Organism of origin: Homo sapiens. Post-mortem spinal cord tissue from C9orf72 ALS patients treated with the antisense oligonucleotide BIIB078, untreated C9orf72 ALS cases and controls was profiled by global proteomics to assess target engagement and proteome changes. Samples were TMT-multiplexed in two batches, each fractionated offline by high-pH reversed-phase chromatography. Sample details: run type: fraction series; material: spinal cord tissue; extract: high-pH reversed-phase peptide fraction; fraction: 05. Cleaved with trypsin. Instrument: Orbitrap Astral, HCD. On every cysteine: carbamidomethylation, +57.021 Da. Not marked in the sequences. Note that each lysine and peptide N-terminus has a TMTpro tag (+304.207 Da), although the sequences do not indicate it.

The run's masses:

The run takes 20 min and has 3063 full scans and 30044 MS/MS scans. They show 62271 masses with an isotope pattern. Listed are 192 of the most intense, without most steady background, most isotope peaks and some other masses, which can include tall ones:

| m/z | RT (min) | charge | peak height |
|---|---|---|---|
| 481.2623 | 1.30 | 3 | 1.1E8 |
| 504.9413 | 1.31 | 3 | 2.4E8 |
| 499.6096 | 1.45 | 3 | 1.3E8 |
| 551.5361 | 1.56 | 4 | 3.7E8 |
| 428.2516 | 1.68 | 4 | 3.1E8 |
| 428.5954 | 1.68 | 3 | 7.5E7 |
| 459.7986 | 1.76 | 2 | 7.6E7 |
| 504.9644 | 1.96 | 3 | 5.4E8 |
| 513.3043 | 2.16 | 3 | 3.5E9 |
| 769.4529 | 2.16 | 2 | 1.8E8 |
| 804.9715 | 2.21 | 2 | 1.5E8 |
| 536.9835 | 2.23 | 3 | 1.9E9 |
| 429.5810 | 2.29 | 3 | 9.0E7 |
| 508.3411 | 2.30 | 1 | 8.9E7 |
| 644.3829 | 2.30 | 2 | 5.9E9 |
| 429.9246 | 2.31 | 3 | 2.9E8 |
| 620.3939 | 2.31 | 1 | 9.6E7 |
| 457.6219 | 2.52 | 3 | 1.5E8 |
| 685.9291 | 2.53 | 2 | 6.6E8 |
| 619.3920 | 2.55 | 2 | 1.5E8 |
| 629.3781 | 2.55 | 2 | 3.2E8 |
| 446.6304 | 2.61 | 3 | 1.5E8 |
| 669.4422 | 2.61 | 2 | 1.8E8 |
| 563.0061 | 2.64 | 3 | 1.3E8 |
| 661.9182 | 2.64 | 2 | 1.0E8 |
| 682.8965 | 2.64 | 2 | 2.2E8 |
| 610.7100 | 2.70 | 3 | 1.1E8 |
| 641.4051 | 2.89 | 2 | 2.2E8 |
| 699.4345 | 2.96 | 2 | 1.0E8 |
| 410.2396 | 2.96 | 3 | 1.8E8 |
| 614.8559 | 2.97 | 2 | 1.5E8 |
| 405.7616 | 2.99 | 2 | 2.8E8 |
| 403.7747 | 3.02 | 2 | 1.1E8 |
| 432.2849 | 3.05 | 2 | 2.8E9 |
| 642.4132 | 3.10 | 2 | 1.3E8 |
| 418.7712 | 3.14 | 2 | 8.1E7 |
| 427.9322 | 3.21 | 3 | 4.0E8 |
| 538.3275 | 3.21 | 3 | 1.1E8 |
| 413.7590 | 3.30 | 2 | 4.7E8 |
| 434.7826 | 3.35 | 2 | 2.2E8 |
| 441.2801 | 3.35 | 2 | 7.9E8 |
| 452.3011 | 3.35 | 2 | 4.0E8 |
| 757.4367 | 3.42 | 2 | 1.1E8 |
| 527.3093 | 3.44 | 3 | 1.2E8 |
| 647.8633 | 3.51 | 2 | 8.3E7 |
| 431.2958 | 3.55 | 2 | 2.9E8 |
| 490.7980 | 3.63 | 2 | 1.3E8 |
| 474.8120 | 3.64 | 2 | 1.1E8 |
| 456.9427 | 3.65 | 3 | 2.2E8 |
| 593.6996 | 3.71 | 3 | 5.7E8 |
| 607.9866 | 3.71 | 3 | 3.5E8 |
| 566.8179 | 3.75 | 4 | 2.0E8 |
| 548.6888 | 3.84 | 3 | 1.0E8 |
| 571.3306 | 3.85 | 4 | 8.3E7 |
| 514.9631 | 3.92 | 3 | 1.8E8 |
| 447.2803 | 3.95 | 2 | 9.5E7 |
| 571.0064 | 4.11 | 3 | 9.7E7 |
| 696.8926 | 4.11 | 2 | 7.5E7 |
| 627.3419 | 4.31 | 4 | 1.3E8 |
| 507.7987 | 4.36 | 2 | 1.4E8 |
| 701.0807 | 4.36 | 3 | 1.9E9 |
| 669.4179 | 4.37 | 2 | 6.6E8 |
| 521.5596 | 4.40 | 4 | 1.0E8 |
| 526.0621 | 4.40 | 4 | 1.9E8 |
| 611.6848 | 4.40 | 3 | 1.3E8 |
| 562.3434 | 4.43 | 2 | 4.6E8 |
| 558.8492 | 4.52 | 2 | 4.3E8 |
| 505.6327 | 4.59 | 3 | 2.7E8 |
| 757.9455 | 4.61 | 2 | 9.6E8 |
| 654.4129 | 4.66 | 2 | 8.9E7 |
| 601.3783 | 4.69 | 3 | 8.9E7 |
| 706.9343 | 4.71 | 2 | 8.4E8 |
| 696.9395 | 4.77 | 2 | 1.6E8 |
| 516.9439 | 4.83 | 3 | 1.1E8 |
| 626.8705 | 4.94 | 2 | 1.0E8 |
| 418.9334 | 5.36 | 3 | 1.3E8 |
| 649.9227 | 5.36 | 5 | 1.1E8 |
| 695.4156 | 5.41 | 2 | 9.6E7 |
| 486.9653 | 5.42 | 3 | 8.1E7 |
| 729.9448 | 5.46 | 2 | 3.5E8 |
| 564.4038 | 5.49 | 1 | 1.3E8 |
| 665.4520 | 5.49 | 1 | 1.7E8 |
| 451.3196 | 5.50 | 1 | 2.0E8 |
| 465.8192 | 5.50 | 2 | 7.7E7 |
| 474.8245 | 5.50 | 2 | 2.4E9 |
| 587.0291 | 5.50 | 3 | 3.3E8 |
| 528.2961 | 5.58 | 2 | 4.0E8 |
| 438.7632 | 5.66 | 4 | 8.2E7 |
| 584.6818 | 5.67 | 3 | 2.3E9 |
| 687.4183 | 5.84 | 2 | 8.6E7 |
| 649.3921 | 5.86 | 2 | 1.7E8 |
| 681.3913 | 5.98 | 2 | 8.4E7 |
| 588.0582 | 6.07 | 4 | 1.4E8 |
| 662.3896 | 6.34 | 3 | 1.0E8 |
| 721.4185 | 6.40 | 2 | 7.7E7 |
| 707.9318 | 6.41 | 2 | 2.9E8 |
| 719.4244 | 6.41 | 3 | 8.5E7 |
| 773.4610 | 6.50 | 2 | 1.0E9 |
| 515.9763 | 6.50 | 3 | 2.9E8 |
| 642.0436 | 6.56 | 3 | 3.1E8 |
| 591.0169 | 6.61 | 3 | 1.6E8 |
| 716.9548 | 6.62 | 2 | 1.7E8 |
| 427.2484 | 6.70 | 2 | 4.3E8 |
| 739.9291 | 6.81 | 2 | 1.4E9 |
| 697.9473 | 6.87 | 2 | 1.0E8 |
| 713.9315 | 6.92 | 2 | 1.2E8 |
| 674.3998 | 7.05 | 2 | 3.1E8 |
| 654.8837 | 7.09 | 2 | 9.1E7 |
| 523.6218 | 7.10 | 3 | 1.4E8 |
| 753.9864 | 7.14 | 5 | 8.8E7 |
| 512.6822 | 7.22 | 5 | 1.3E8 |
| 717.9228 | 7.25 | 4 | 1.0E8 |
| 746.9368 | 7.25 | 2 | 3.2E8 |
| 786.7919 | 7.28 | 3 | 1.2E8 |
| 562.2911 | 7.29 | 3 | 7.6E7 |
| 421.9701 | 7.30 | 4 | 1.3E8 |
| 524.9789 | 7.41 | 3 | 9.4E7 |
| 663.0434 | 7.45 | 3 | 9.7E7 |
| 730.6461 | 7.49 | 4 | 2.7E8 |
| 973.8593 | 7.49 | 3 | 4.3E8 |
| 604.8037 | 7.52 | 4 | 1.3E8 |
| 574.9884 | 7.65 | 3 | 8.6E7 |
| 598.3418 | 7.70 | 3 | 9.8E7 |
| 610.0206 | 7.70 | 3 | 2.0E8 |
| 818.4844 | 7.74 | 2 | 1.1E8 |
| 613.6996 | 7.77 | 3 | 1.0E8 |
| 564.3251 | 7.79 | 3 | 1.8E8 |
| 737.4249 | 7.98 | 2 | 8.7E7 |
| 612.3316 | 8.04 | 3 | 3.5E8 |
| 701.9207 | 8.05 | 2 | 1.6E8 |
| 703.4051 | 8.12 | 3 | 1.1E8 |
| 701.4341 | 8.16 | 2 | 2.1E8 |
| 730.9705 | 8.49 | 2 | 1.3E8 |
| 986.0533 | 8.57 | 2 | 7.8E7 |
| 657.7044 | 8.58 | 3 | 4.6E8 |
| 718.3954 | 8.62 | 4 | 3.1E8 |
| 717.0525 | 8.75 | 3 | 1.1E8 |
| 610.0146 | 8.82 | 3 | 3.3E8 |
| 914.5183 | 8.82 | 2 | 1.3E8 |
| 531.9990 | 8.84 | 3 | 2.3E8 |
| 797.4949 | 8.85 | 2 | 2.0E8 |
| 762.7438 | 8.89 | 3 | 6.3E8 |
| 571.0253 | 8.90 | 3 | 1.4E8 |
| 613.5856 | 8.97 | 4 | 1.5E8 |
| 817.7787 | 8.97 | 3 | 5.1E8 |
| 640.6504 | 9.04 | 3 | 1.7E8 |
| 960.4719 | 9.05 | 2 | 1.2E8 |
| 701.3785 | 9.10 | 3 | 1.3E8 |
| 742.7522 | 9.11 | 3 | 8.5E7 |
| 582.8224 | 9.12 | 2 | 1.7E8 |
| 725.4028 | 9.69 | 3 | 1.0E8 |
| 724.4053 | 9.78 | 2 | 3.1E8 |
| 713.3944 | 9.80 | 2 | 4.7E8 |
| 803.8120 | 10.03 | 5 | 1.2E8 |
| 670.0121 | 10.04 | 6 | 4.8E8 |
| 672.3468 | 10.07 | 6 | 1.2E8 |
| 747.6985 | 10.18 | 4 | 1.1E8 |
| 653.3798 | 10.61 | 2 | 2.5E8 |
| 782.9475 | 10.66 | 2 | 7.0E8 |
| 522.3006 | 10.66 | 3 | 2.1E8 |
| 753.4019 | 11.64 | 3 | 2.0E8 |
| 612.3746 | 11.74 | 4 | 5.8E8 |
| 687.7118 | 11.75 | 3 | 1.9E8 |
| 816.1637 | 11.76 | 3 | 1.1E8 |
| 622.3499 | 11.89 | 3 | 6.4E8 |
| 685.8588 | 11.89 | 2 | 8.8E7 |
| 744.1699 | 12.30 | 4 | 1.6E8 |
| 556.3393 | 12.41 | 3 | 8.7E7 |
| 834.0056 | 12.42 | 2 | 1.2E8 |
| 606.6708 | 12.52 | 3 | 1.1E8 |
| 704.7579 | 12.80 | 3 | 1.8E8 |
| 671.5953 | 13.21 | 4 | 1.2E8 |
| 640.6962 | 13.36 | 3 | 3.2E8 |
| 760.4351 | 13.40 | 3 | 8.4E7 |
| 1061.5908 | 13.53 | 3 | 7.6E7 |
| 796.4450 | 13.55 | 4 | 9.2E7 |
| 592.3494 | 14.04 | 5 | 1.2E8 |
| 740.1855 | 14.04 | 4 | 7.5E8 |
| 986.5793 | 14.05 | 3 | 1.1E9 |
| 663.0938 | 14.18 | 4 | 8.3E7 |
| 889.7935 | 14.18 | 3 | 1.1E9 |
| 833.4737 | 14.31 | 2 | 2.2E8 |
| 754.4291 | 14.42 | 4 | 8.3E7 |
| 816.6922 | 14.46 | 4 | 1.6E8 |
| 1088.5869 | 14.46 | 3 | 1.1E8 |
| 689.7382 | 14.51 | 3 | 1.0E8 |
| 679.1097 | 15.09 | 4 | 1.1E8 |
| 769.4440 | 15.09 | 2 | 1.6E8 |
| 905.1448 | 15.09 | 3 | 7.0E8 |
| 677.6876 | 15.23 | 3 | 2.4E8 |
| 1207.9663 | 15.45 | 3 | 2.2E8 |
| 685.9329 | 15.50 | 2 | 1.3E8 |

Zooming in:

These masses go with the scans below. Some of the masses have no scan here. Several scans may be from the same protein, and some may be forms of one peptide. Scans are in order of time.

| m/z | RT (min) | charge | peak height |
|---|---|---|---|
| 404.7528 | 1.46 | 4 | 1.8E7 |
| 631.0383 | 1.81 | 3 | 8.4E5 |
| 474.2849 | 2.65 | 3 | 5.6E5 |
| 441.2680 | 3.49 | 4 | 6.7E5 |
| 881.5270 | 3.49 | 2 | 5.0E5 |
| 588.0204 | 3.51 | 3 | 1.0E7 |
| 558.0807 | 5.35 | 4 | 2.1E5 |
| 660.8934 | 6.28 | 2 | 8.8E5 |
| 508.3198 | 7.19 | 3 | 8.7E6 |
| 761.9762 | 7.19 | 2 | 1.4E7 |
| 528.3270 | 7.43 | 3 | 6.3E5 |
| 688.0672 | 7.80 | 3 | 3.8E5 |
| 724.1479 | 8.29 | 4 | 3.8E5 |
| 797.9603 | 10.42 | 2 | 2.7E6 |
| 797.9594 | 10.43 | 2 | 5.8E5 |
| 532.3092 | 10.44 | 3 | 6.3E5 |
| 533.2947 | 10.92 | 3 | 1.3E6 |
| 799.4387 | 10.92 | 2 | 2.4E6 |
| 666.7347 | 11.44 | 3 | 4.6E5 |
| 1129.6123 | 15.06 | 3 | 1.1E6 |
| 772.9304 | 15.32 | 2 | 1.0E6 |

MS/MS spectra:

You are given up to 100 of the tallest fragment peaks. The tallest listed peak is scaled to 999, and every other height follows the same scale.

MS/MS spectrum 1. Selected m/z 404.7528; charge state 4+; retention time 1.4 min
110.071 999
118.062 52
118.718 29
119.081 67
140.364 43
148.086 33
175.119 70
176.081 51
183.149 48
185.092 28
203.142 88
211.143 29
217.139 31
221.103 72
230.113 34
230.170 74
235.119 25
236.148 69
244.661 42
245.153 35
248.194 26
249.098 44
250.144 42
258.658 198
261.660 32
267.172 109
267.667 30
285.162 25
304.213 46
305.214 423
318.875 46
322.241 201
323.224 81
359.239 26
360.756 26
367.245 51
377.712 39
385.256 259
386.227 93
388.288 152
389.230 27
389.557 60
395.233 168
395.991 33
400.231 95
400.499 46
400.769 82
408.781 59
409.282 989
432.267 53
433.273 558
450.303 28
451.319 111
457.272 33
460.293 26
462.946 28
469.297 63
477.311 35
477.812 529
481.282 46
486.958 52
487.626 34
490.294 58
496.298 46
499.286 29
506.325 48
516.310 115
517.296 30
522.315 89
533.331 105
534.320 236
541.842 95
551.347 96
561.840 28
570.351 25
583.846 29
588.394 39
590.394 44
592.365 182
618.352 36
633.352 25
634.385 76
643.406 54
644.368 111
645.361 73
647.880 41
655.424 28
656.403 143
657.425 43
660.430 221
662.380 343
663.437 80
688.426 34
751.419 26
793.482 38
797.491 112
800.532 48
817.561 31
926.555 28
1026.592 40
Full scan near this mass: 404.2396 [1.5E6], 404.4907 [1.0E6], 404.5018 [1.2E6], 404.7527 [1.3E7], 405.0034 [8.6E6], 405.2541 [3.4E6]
Rank 1: QTQHPIRK
Estimated confidence: 99%
Alternative assignments: -
Annotated peaks:
451.319,y1
304.213,y2²⁺
203.142,y2³⁺
360.756,y3²⁺
817.561,y4
409.282,y4²⁺
477.812,y5²⁺
318.875,y5³⁺
541.842,y6²⁺
592.365,y7²⁺
433.273,b1
534.320,b2
662.380,b3
389.230,b7³⁺
590.394,y2-NH3
800.532,y4-NH3
400.769,y4-NH3²⁺
469.297,y5-NH3²⁺
533.331,y6-NH3²⁺
583.846,y7-NH3²⁺
516.310,b2-H2O
517.296,b2-NH3
644.368,b3-H2O
506.325,a2
634.385,a3
400.499,p-NH3⁴⁺
183.149,internal PI-CO
211.143,internal PI
230.113,internal TQ
235.119,internal HP
367.245,internal PIR
110.071,imm. H
305.214,tag ion

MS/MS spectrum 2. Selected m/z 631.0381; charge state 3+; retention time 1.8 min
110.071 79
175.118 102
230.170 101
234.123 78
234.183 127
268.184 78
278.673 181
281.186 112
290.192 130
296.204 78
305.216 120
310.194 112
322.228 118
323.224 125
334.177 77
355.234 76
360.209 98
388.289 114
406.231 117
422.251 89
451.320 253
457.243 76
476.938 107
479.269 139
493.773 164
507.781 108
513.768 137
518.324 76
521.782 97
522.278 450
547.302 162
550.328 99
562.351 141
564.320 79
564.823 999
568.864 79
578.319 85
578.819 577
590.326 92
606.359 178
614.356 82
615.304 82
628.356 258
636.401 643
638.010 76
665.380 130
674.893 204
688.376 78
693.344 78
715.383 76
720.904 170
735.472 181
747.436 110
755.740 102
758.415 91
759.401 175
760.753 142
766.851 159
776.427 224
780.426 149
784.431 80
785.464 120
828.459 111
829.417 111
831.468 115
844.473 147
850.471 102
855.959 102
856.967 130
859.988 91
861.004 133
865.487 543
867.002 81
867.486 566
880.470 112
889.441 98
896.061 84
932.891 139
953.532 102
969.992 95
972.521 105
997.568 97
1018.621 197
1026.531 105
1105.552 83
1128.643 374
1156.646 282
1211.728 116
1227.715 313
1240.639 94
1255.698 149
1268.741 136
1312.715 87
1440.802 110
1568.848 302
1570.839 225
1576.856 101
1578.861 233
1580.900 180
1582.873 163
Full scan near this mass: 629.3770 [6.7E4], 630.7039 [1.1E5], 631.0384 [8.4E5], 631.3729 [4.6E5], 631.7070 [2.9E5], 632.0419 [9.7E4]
Rank 1: RGNSGPP(ox)GIVGQK
Estimated confidence: 90%
Alternative assignments: -
Annotated peaks:
451.320,y1
290.192,y2²⁺
636.401,y3
735.472,y4
1018.621,y7
360.209,b4²⁺
776.427,b5
493.773,b7²⁺
522.278,b8²⁺
1156.646,b9
578.819,b9²⁺
1255.698,b10
628.356,b10²⁺
1312.715,b11
1440.802,b12
720.904,b12²⁺
562.351,y2-NH3
310.194,y3-NH3²⁺
758.415,b5-H2O
759.401,b5-NH3
1026.531,b8-NH3
513.768,b8-NH3²⁺
1128.643,a9
1227.715,a10
305.216,tag ion

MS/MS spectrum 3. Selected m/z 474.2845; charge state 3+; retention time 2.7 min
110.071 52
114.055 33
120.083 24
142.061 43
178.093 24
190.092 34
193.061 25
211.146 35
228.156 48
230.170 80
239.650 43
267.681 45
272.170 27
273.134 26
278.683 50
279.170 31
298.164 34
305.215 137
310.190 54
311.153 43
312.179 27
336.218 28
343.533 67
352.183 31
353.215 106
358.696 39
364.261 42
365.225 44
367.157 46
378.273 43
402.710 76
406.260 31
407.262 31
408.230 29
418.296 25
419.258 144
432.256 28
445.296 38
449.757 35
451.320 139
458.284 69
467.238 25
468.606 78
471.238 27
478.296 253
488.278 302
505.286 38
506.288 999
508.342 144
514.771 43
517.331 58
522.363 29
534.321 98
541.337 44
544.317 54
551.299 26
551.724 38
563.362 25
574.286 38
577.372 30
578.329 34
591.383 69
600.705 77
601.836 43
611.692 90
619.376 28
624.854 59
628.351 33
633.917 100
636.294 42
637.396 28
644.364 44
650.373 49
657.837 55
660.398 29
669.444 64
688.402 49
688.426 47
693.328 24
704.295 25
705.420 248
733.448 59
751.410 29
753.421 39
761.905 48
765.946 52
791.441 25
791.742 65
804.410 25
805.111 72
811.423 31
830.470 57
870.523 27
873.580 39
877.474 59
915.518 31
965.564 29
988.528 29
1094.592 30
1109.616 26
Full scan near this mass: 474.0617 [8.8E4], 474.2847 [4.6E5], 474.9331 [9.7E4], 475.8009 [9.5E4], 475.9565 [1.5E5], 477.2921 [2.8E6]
Rank 1: GGSPLNT(-h2o)GK
Estimated confidence: 90%
Alternative assignments: -
Annotated peaks:
451.320,y1
508.342,y2
591.383,y3
705.420,y4
353.215,y4²⁺
458.284,y6²⁺
419.258,b2
506.288,b3
830.470,b6
688.402,y4-NH3
488.278,b3-H2O
478.296,a3
468.606,p-NH3³⁺
211.146,internal PL
305.215,tag ion

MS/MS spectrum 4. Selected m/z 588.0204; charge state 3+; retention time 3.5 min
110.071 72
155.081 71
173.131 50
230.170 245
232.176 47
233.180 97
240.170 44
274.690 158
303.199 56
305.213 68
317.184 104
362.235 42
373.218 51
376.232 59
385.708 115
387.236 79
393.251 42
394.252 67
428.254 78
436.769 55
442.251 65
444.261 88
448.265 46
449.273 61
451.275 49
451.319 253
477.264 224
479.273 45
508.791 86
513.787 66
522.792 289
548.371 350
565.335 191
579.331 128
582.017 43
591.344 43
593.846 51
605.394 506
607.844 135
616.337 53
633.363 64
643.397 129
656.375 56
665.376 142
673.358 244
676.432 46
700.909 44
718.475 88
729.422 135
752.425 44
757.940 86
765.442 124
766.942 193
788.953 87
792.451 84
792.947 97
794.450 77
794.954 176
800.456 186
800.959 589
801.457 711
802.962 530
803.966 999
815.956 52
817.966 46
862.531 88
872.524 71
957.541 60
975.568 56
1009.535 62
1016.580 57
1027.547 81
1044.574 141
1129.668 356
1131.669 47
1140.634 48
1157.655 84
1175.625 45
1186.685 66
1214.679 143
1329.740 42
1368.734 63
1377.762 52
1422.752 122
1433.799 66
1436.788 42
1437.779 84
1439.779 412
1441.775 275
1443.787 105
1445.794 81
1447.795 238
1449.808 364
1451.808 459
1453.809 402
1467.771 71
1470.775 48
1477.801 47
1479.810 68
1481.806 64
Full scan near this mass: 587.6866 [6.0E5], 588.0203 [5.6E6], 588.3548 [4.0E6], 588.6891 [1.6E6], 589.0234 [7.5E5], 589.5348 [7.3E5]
Rank 1: GDRGPIGSIGPK
Estimated confidence: 99%
Alternative assignments: -
Annotated peaks:
451.319,y1
548.371,y2
274.690,y2²⁺
605.394,y3
303.199,y3²⁺
718.475,y4
862.531,y6
643.397,y10²⁺
700.909,y11²⁺
362.235,b1
477.264,b2
633.363,b3
317.184,b3²⁺
957.541,b7
479.273,b7²⁺
1044.574,b8
522.792,b8²⁺
1157.655,b9
579.331,b9²⁺
1214.679,b10
607.844,b10²⁺
656.375,b11²⁺
394.252,y5-H2O²⁺
616.337,b3-NH3
673.358,b4-NH3
385.708,b5-NH3²⁺
442.251,b6-NH3²⁺
1027.547,b8-NH3
513.787,b8-H2O²⁺
1140.634,b9-NH3
1016.580,a8
1129.668,a9
1186.685,a10
582.017,p-H2O³⁺
305.213,tag ion

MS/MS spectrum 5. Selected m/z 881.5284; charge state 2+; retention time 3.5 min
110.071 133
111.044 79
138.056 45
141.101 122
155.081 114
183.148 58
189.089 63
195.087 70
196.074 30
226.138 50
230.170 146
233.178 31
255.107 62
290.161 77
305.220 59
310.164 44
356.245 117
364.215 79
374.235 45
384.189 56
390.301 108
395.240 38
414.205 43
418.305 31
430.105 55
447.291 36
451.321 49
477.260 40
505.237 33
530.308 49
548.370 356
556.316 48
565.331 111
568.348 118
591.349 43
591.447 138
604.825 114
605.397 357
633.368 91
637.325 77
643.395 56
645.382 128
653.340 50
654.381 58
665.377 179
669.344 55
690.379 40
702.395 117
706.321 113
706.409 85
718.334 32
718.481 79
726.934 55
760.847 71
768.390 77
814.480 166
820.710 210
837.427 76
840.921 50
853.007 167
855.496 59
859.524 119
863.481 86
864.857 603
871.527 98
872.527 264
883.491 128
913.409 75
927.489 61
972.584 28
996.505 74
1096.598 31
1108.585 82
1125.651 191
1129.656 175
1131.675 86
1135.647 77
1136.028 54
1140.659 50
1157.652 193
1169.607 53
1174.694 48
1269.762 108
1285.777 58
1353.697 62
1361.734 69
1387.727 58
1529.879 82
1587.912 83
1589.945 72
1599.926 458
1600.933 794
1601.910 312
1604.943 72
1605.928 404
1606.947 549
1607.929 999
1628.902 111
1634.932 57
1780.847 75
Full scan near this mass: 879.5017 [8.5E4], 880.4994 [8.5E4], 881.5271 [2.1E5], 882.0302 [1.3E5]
Same neutral mass as scan 4, in a different charge state and at about the same time. Shared peaks include that scan's b2, b3, b9, y1, y2, y3, y4 and y10²⁺.
Rank 1: GDRGPIGSIGPK
Estimated confidence: 90%
Alternative assignments: -
Annotated peaks:
451.321,y1
548.370,y2
605.397,y3
718.481,y4
1285.777,y10
643.395,y10²⁺
477.260,b2
633.368,b3
690.379,b4
1157.652,b9
883.491,b6-NH3
1129.656,a9
872.527,p-H2O²⁺

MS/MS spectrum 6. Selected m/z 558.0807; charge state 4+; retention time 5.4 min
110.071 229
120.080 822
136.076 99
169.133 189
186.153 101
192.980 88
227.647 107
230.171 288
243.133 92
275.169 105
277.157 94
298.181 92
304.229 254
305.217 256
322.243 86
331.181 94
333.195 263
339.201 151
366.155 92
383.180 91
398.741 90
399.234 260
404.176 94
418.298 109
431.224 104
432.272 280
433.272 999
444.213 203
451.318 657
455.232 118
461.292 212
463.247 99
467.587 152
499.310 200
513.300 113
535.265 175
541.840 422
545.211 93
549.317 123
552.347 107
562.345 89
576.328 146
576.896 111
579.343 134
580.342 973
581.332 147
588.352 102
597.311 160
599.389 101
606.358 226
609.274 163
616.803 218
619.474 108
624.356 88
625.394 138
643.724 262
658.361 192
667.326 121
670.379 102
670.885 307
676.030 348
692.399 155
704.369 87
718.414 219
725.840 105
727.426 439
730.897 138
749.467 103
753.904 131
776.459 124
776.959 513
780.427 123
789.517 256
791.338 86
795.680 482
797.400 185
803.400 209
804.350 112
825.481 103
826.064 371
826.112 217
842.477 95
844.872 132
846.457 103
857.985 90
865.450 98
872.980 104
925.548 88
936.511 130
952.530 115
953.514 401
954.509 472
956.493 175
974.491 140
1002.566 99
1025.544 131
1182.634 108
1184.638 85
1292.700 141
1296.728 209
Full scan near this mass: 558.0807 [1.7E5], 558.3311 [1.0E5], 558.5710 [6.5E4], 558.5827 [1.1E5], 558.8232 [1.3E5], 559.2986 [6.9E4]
Rank 1: QFPVLEEHRPLQK
Estimated confidence: 99%
Alternative assignments: -
Annotated peaks:
451.318,y1
789.517,y4
541.840,y6²⁺
606.358,y7²⁺
670.885,y8²⁺
727.426,y9²⁺
776.959,y10²⁺
825.481,y11²⁺
433.272,b1
580.342,b2
776.459,b4
562.345,y2-NH3
718.414,y9-H2O²⁺
552.347,a2
339.201,internal PLQ
110.071,imm. H
120.080,imm. F
305.217,tag ion

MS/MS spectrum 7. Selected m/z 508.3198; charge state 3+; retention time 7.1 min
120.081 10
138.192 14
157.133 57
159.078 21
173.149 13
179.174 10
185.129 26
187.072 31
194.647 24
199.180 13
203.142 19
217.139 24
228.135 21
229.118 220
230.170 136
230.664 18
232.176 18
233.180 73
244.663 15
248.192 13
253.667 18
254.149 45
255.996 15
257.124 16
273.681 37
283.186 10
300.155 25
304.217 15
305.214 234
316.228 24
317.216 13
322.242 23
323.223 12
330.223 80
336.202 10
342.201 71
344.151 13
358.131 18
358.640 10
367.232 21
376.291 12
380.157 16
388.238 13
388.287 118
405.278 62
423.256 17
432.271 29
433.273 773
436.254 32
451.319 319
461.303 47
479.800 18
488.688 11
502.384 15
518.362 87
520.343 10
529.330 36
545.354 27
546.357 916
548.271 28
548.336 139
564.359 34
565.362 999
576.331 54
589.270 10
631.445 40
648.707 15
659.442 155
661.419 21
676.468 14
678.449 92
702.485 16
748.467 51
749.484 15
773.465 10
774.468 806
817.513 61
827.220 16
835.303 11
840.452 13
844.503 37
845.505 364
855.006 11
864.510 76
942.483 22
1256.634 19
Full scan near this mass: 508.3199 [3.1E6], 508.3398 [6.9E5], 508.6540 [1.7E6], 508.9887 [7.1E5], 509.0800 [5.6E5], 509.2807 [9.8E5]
Rank 1: QIIDAINK
Estimated confidence: 99%
Alternative assignments: -
Annotated peaks:
451.319,y1
565.362,y2
283.186,y2²⁺
678.449,y3
749.484,y4
864.510,y5
433.273,b1
546.357,b2
659.442,b3
774.468,b4
845.505,b5
548.336,y2-NH3
661.419,y3-NH3
529.330,b2-NH3
405.278,a1
518.362,a2
631.445,a3
817.513,a5
157.133,internal AI-CO
159.078,internal DA-CO
185.129,internal AI
187.072,internal DA
228.135,internal IN
229.118,internal ID
300.155,internal IDA
342.201,internal IID
305.214,tag ion

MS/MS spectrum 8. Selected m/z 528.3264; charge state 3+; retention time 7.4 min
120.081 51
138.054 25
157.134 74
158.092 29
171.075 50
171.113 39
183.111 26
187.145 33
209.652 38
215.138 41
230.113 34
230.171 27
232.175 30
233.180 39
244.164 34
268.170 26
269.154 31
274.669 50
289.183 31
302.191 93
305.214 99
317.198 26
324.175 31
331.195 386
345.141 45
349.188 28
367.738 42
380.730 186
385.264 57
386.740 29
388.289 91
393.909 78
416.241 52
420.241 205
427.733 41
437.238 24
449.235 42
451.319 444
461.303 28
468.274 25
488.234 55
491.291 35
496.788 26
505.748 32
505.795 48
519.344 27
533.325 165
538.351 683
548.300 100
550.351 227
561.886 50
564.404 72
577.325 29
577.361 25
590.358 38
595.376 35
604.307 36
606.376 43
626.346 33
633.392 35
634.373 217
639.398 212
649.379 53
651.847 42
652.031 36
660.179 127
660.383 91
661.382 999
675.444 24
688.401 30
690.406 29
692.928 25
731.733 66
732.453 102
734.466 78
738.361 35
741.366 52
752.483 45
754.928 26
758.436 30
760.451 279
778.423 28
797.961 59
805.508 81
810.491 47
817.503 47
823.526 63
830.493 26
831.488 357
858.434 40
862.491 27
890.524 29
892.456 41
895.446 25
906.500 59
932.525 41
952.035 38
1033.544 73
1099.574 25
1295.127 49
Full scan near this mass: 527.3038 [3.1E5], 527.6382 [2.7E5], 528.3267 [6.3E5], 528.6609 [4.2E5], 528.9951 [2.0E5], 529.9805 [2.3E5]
Rank 1: N(deam)LQVALTSK
Estimated confidence: 99%
Alternative assignments: -
Annotated peaks:
451.319,y1
538.351,y2
639.398,y3
752.483,y4
823.526,y5
420.241,b1
533.325,b2
661.382,b3
760.451,b4
831.488,b5
734.466,y4-H2O
367.738,y4-H2O²⁺
805.508,y5-H2O
633.392,a3
732.453,a4
171.113,internal VA
187.145,internal LT-CO
215.138,internal LT
305.214,tag ion

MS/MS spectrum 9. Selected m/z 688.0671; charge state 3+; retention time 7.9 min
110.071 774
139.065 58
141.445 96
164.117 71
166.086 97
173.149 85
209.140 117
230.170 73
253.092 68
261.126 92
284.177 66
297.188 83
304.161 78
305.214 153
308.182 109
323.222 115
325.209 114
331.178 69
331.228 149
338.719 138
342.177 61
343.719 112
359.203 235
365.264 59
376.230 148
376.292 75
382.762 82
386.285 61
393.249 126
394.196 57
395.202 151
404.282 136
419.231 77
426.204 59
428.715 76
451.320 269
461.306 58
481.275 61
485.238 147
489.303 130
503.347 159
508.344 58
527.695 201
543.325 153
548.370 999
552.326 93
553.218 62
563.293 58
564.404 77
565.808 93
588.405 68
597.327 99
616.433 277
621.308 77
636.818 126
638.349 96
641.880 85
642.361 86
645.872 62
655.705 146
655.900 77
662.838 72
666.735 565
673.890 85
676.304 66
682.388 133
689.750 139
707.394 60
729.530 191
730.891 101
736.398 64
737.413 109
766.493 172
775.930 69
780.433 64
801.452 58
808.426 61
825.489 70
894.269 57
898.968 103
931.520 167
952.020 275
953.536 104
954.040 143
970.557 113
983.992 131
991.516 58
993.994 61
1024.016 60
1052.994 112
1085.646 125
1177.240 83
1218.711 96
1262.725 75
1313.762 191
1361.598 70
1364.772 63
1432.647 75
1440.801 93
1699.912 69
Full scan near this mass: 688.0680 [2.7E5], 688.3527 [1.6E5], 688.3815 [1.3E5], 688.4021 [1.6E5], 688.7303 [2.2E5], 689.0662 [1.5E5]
Rank 1: VVLLM(ox)TDGIDHPK
Estimated confidence: 99%
Alternative assignments: -
Annotated peaks:
451.320,y1
548.370,y2
970.557,y6
780.433,y11²⁺
404.282,b1
503.347,b2
616.433,b3
729.530,b4
1262.725,b9
953.536,y6-NH3
1085.646,b8-CH4SO
1313.762,b10-CH4SO
376.292,a1
666.735,p-CH4SO³⁺
682.388,p-NH3³⁺
110.071,imm. H
305.214,tag ion

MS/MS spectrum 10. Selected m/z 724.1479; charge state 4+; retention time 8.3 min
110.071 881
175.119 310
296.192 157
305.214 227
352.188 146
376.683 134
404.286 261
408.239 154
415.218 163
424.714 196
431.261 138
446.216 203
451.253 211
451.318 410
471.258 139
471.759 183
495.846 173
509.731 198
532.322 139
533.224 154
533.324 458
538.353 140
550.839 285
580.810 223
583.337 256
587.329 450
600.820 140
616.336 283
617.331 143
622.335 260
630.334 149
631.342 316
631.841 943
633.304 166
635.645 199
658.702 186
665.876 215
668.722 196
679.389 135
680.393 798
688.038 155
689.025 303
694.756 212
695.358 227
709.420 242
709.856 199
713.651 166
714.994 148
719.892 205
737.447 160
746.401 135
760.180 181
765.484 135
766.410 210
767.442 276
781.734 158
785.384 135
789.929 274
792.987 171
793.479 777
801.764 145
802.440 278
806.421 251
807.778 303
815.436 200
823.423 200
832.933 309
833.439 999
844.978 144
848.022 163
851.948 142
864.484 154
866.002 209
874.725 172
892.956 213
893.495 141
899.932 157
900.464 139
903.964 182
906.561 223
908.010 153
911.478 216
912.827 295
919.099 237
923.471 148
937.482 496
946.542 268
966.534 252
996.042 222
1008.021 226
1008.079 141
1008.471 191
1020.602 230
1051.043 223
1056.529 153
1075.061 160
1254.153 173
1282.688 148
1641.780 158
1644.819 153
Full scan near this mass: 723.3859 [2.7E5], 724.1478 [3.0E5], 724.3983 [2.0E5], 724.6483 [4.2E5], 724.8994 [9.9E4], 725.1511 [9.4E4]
Rank 1: VEFLLNAHSSKDEVQ(deam)NAVQR
Estimated confidence: 90%
Alternative assignments: VEFLLNAHSSKDEVQN(deam)AVQR 5%
The doubt is over which residue is modified.
Annotated peaks (best match):
175.119,y1
587.329,y5
815.436,y7
746.401,y10²⁺
789.929,y11²⁺
833.439,y12²⁺
937.482,y14²⁺
1051.043,y16²⁺
404.286,b1
533.324,b2
680.393,b3
793.479,b4
906.561,b5
1020.602,b6
807.778,b16³⁺
864.484,b18³⁺
892.956,y13-H2O²⁺
966.534,b12-H2O²⁺
765.484,a4
719.892,p-NH3⁴⁺
110.071,imm. H
305.214,tag ion

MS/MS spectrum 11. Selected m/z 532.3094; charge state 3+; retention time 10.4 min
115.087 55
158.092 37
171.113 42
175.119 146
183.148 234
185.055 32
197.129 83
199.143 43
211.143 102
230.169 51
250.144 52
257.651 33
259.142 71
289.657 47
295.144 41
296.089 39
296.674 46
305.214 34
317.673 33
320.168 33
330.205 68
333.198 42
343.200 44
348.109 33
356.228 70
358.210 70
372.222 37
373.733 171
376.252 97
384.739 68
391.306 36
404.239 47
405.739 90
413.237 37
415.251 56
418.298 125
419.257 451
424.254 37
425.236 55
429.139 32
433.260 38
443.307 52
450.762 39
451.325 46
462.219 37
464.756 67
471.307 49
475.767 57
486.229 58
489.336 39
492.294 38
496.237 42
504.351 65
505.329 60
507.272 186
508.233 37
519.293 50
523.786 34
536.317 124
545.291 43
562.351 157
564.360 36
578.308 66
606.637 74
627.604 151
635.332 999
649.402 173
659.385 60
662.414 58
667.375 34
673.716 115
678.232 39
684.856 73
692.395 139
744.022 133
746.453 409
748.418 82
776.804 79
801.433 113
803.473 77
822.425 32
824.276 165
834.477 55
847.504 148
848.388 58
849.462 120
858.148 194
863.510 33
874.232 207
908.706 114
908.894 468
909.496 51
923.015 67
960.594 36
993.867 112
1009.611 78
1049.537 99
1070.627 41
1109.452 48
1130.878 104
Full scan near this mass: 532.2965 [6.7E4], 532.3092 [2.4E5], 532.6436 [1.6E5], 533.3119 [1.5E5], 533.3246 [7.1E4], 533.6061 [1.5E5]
Rank 1: SDAGITPLFLTR
Estimated confidence: 99%
Alternative assignments: -
Annotated peaks:
175.119,y1
536.317,y4
649.402,y5
746.453,y6
373.733,y6²⁺
847.504,y7
424.254,y7²⁺
960.594,y8
507.272,b2
578.308,b3
635.332,b4
748.418,b5
849.462,b6
158.092,y1-NH3
259.142,y2-NH3
372.222,y3-NH3
519.293,y4-NH3
415.251,y7-H2O²⁺
1070.627,y10-H2O
343.200,internal AGIT
358.210,internal PLF
305.214,tag ion

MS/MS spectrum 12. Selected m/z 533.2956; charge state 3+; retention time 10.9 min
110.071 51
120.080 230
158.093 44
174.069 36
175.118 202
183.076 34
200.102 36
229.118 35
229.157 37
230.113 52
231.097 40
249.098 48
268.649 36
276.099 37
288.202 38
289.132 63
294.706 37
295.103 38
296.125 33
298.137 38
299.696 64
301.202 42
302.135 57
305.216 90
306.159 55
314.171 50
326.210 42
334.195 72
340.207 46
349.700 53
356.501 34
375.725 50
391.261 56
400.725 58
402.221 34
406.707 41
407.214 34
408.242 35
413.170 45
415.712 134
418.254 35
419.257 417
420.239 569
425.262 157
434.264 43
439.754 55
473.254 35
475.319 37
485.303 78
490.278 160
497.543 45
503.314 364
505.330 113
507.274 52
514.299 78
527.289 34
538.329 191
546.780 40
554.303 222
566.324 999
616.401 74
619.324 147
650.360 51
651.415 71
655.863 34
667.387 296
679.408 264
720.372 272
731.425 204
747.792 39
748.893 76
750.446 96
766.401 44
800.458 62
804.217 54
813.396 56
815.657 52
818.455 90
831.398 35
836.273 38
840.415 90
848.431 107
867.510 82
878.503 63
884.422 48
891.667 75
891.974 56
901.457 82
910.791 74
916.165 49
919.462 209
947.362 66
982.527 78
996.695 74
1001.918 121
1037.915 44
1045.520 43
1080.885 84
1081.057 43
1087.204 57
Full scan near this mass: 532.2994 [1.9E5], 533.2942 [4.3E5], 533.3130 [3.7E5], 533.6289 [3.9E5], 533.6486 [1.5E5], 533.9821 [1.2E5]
Rank 1: NFLAQTEALMR
Estimated confidence: 99%
Alternative assignments: -
Annotated peaks:
175.118,y1
306.159,y2
490.278,y4
619.324,y5
720.372,y6
848.431,y7
919.462,y8
419.257,b1
566.324,b2
679.408,b3
750.446,b4
878.503,b5
158.093,y1-NH3
289.132,y2-NH3
473.254,y4-NH3
831.398,y7-NH3
415.712,y7-H2O²⁺
901.457,y8-H2O
391.261,a1
538.329,a2
651.415,a3
527.289,p-H2O³⁺
200.102,internal AQ
230.113,internal QT
231.097,internal TE
302.135,internal TEA
314.171,internal EAL
120.080,imm. F
305.216,tag ion

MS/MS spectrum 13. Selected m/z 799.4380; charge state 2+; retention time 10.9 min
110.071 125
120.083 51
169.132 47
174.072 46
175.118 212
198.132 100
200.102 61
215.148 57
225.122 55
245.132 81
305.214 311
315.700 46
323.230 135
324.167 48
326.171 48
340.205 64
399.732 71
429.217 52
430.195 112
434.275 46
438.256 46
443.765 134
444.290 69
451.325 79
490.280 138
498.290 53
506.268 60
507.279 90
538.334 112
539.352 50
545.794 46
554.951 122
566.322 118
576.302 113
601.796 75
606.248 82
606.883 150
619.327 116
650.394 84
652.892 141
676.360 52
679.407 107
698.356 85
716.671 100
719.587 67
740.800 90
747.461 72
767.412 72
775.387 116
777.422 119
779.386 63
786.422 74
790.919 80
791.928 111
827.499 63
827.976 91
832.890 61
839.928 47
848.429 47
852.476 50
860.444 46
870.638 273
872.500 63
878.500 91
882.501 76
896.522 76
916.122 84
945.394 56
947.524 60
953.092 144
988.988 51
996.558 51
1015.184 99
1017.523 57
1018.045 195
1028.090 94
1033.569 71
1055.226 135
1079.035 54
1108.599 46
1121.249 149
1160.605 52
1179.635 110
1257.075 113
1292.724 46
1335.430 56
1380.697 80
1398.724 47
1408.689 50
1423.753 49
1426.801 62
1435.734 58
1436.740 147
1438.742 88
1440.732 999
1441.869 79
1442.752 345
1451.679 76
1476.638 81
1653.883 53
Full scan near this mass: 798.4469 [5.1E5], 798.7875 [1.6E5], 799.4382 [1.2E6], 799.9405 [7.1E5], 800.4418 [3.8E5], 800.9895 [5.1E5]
The same neutral mass as scan 12, at another charge and at about the same time. Recurring here: scan 12's b2, b3, b5, y1, y4, y5 and y7.
Rank 1: NFLAQTEALMR
Estimated confidence: 90%
Alternative assignments: -
Annotated peaks:
175.118,y1
490.280,y4
619.327,y5
848.429,y7
566.322,b2
679.407,b3
878.500,b5
1108.599,b7
1179.635,b8
1292.724,b9
1423.753,b10
538.334,a2
790.919,p-NH3²⁺
120.083,imm. F
305.214,tag ion

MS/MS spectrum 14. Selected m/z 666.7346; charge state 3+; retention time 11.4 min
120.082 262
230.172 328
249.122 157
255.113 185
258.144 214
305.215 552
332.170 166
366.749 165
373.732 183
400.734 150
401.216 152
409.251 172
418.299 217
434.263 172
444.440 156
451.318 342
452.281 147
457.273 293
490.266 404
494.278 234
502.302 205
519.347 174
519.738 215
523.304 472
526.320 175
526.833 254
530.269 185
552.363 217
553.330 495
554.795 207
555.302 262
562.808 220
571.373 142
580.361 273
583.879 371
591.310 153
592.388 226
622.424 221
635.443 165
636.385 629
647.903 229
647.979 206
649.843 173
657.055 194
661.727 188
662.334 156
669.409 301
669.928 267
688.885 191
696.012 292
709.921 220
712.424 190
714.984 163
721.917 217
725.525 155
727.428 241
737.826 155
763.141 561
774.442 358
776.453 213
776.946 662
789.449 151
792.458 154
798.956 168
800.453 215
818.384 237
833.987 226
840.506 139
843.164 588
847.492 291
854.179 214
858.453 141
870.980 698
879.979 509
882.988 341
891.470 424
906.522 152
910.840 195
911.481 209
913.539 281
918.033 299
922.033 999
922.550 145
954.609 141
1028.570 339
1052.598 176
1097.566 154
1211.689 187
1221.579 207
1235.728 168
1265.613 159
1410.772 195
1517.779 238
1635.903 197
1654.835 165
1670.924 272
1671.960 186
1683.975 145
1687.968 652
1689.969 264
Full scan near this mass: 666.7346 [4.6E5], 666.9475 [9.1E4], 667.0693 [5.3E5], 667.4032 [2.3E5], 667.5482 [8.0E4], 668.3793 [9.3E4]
Rank 1: IQDRLDILFEK
Estimated confidence: 99%
Alternative assignments: -
Annotated peaks:
451.318,y1
580.361,y2
727.428,y3
840.506,y4
669.409,y8²⁺
418.299,b1
409.251,b4²⁺
523.304,b6²⁺
636.385,b8²⁺
709.921,b9²⁺
774.442,b10²⁺
800.453,b4-NH3
400.734,b4-NH3²⁺
913.539,b5-NH3
457.273,b5-NH3²⁺
1028.570,b6-NH3
120.082,imm. F
305.215,tag ion

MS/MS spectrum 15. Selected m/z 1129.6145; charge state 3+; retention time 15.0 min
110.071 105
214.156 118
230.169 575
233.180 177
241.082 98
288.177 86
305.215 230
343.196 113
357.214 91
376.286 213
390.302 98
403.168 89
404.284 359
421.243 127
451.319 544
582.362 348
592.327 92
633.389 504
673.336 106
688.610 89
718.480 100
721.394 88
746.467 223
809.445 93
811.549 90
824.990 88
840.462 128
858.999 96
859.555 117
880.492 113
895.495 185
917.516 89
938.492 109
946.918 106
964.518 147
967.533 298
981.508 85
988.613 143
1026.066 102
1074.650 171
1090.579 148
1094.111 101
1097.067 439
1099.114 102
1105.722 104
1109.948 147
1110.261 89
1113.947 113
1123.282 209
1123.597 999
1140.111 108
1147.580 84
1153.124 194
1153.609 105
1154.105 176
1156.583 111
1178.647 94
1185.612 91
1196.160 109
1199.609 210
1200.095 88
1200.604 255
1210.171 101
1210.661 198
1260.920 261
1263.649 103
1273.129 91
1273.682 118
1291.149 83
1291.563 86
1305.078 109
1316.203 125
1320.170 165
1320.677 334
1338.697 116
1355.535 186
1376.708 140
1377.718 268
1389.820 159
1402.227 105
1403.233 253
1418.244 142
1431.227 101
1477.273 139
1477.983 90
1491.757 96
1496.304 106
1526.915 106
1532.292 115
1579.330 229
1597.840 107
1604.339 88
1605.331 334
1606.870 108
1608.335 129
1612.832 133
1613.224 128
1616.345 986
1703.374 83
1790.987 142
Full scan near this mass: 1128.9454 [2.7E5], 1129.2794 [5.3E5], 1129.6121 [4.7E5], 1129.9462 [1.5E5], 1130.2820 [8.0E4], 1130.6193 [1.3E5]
Rank 1: VTQILQSPAFREDLECLIQEQMK as its M+2 isotope
Estimated confidence: 98%
Alternative assignments: -
Annotated peaks:
451.319,y1
582.362,y2
967.533,y5
1199.609,y17²⁺
1263.649,y18²⁺
1320.170,y19²⁺
1376.708,y20²⁺
404.284,b1
633.389,b3
746.467,b4
859.555,b5
1074.650,b7
1389.820,b10
895.495,b13²⁺
1153.124,b17²⁺
1273.682,b19²⁺
1402.227,b21²⁺
1147.580,y16-NH3²⁺
376.286,a1
718.480,a4
1123.282,p-NH3³⁺
343.196,internal TQI
403.168,internal LEC
305.215,tag ion
1320.677,y19²⁺ 13C

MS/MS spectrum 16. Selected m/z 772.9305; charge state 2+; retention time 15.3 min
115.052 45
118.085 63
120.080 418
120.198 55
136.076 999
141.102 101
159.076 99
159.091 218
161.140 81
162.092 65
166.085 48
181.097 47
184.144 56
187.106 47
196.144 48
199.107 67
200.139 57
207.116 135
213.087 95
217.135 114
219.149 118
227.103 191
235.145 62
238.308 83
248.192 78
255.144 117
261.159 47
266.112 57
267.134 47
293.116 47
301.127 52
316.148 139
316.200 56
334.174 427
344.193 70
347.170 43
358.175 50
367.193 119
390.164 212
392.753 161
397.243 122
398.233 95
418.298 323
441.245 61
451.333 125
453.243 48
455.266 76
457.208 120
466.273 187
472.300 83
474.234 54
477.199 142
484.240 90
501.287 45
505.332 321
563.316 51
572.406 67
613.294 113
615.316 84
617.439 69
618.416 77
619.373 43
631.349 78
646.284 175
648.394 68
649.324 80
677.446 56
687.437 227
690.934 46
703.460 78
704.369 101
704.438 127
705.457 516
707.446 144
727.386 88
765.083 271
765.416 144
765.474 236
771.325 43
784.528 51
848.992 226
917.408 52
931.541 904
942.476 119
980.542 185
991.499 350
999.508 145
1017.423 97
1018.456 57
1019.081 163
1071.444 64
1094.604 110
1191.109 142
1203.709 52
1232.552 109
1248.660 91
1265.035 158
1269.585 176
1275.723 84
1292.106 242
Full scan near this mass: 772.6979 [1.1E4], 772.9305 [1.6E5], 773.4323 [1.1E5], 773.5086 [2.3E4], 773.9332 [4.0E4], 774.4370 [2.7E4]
Rank 1: ISLSPEYVFSV
Estimated confidence: 99%
Alternative assignments: -
Annotated peaks:
118.085,y1
418.298,b1
505.332,b2
618.416,b3
705.457,b4
931.541,b6
1094.604,b7
187.106,y2-H2O
334.174,y3-H2O
687.437,b4-H2O
390.164,internal PEY
477.199,internal SPEY
120.080,imm. F
136.076,imm. Y

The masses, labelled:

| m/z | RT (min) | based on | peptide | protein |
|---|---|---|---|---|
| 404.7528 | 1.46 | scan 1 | QTQHPIRK | GPI |
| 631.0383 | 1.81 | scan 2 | RGNSGPP(ox)GIVGQK | COL6A3 |
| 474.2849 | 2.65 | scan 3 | GGSPLNT(-h2o)GK | COL6A3 |
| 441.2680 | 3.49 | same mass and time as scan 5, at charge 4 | GDRGPIGSIGPK | COL6A3 |
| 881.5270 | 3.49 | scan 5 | GDRGPIGSIGPK | COL6A3 |
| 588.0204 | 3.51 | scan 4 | GDRGPIGSIGPK | COL6A3 |
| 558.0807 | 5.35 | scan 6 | QFPVLEEHRPLQK | POFUT1 |
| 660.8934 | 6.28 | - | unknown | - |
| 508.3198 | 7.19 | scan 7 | QIIDAINK | COL6A3 |
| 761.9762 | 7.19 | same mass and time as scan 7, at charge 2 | QIIDAINK | COL6A3 |
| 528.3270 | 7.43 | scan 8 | N(deam)LQVALTSK | COL6A3 |
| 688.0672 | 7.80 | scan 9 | VVLLM(ox)TDGIDHPK | COL28A1 |
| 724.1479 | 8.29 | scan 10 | VEFLLNAHSSKDEVQ(deam)NAVQR (site uncertain) | COL6A3 |
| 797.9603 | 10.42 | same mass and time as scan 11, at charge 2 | SDAGITPLFLTR | COL6A3 |
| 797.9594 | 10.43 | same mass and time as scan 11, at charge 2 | SDAGITPLFLTR | COL6A3 |
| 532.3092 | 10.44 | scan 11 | SDAGITPLFLTR | COL6A3 |
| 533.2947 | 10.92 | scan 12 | NFLAQTEALMR | GPI |
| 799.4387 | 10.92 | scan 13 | NFLAQTEALMR | GPI |
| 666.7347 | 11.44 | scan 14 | IQDRLDILFEK | COL28A1 |
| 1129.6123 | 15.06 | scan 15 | VTQILQSPAFREDLECLIQEQMK as its M+2 isotope | ADD3 |
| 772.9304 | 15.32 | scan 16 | ISLSPEYVFSV | COL6A3 |

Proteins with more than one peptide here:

- Scans 1, 12 and 13: 2 peptides of Glucose-6-phosphate isomerase (GPI, P06744). These scans cover residues 411-418 and 428-438 of its 558 residues.
- Scans 2, 3, 4, 5, 7, 8, 10, 11 and 16: 8 peptides of Collagen alpha-3(VI) chain (COL6A3, P12111). These scans cover residues 1282-1301, 1381-1391, 1510-1518, 1701-1708, 2041-2052, 2343-2355, 2475-2483 and 2534-2545 of its 3177 residues.
- Scans 9 and 14: 2 peptides of Collagen alpha-1(XXVIII) chain (COL28A1, Q2UY09). These scans cover residues 155-167 and 223-233 of its 1125 residues.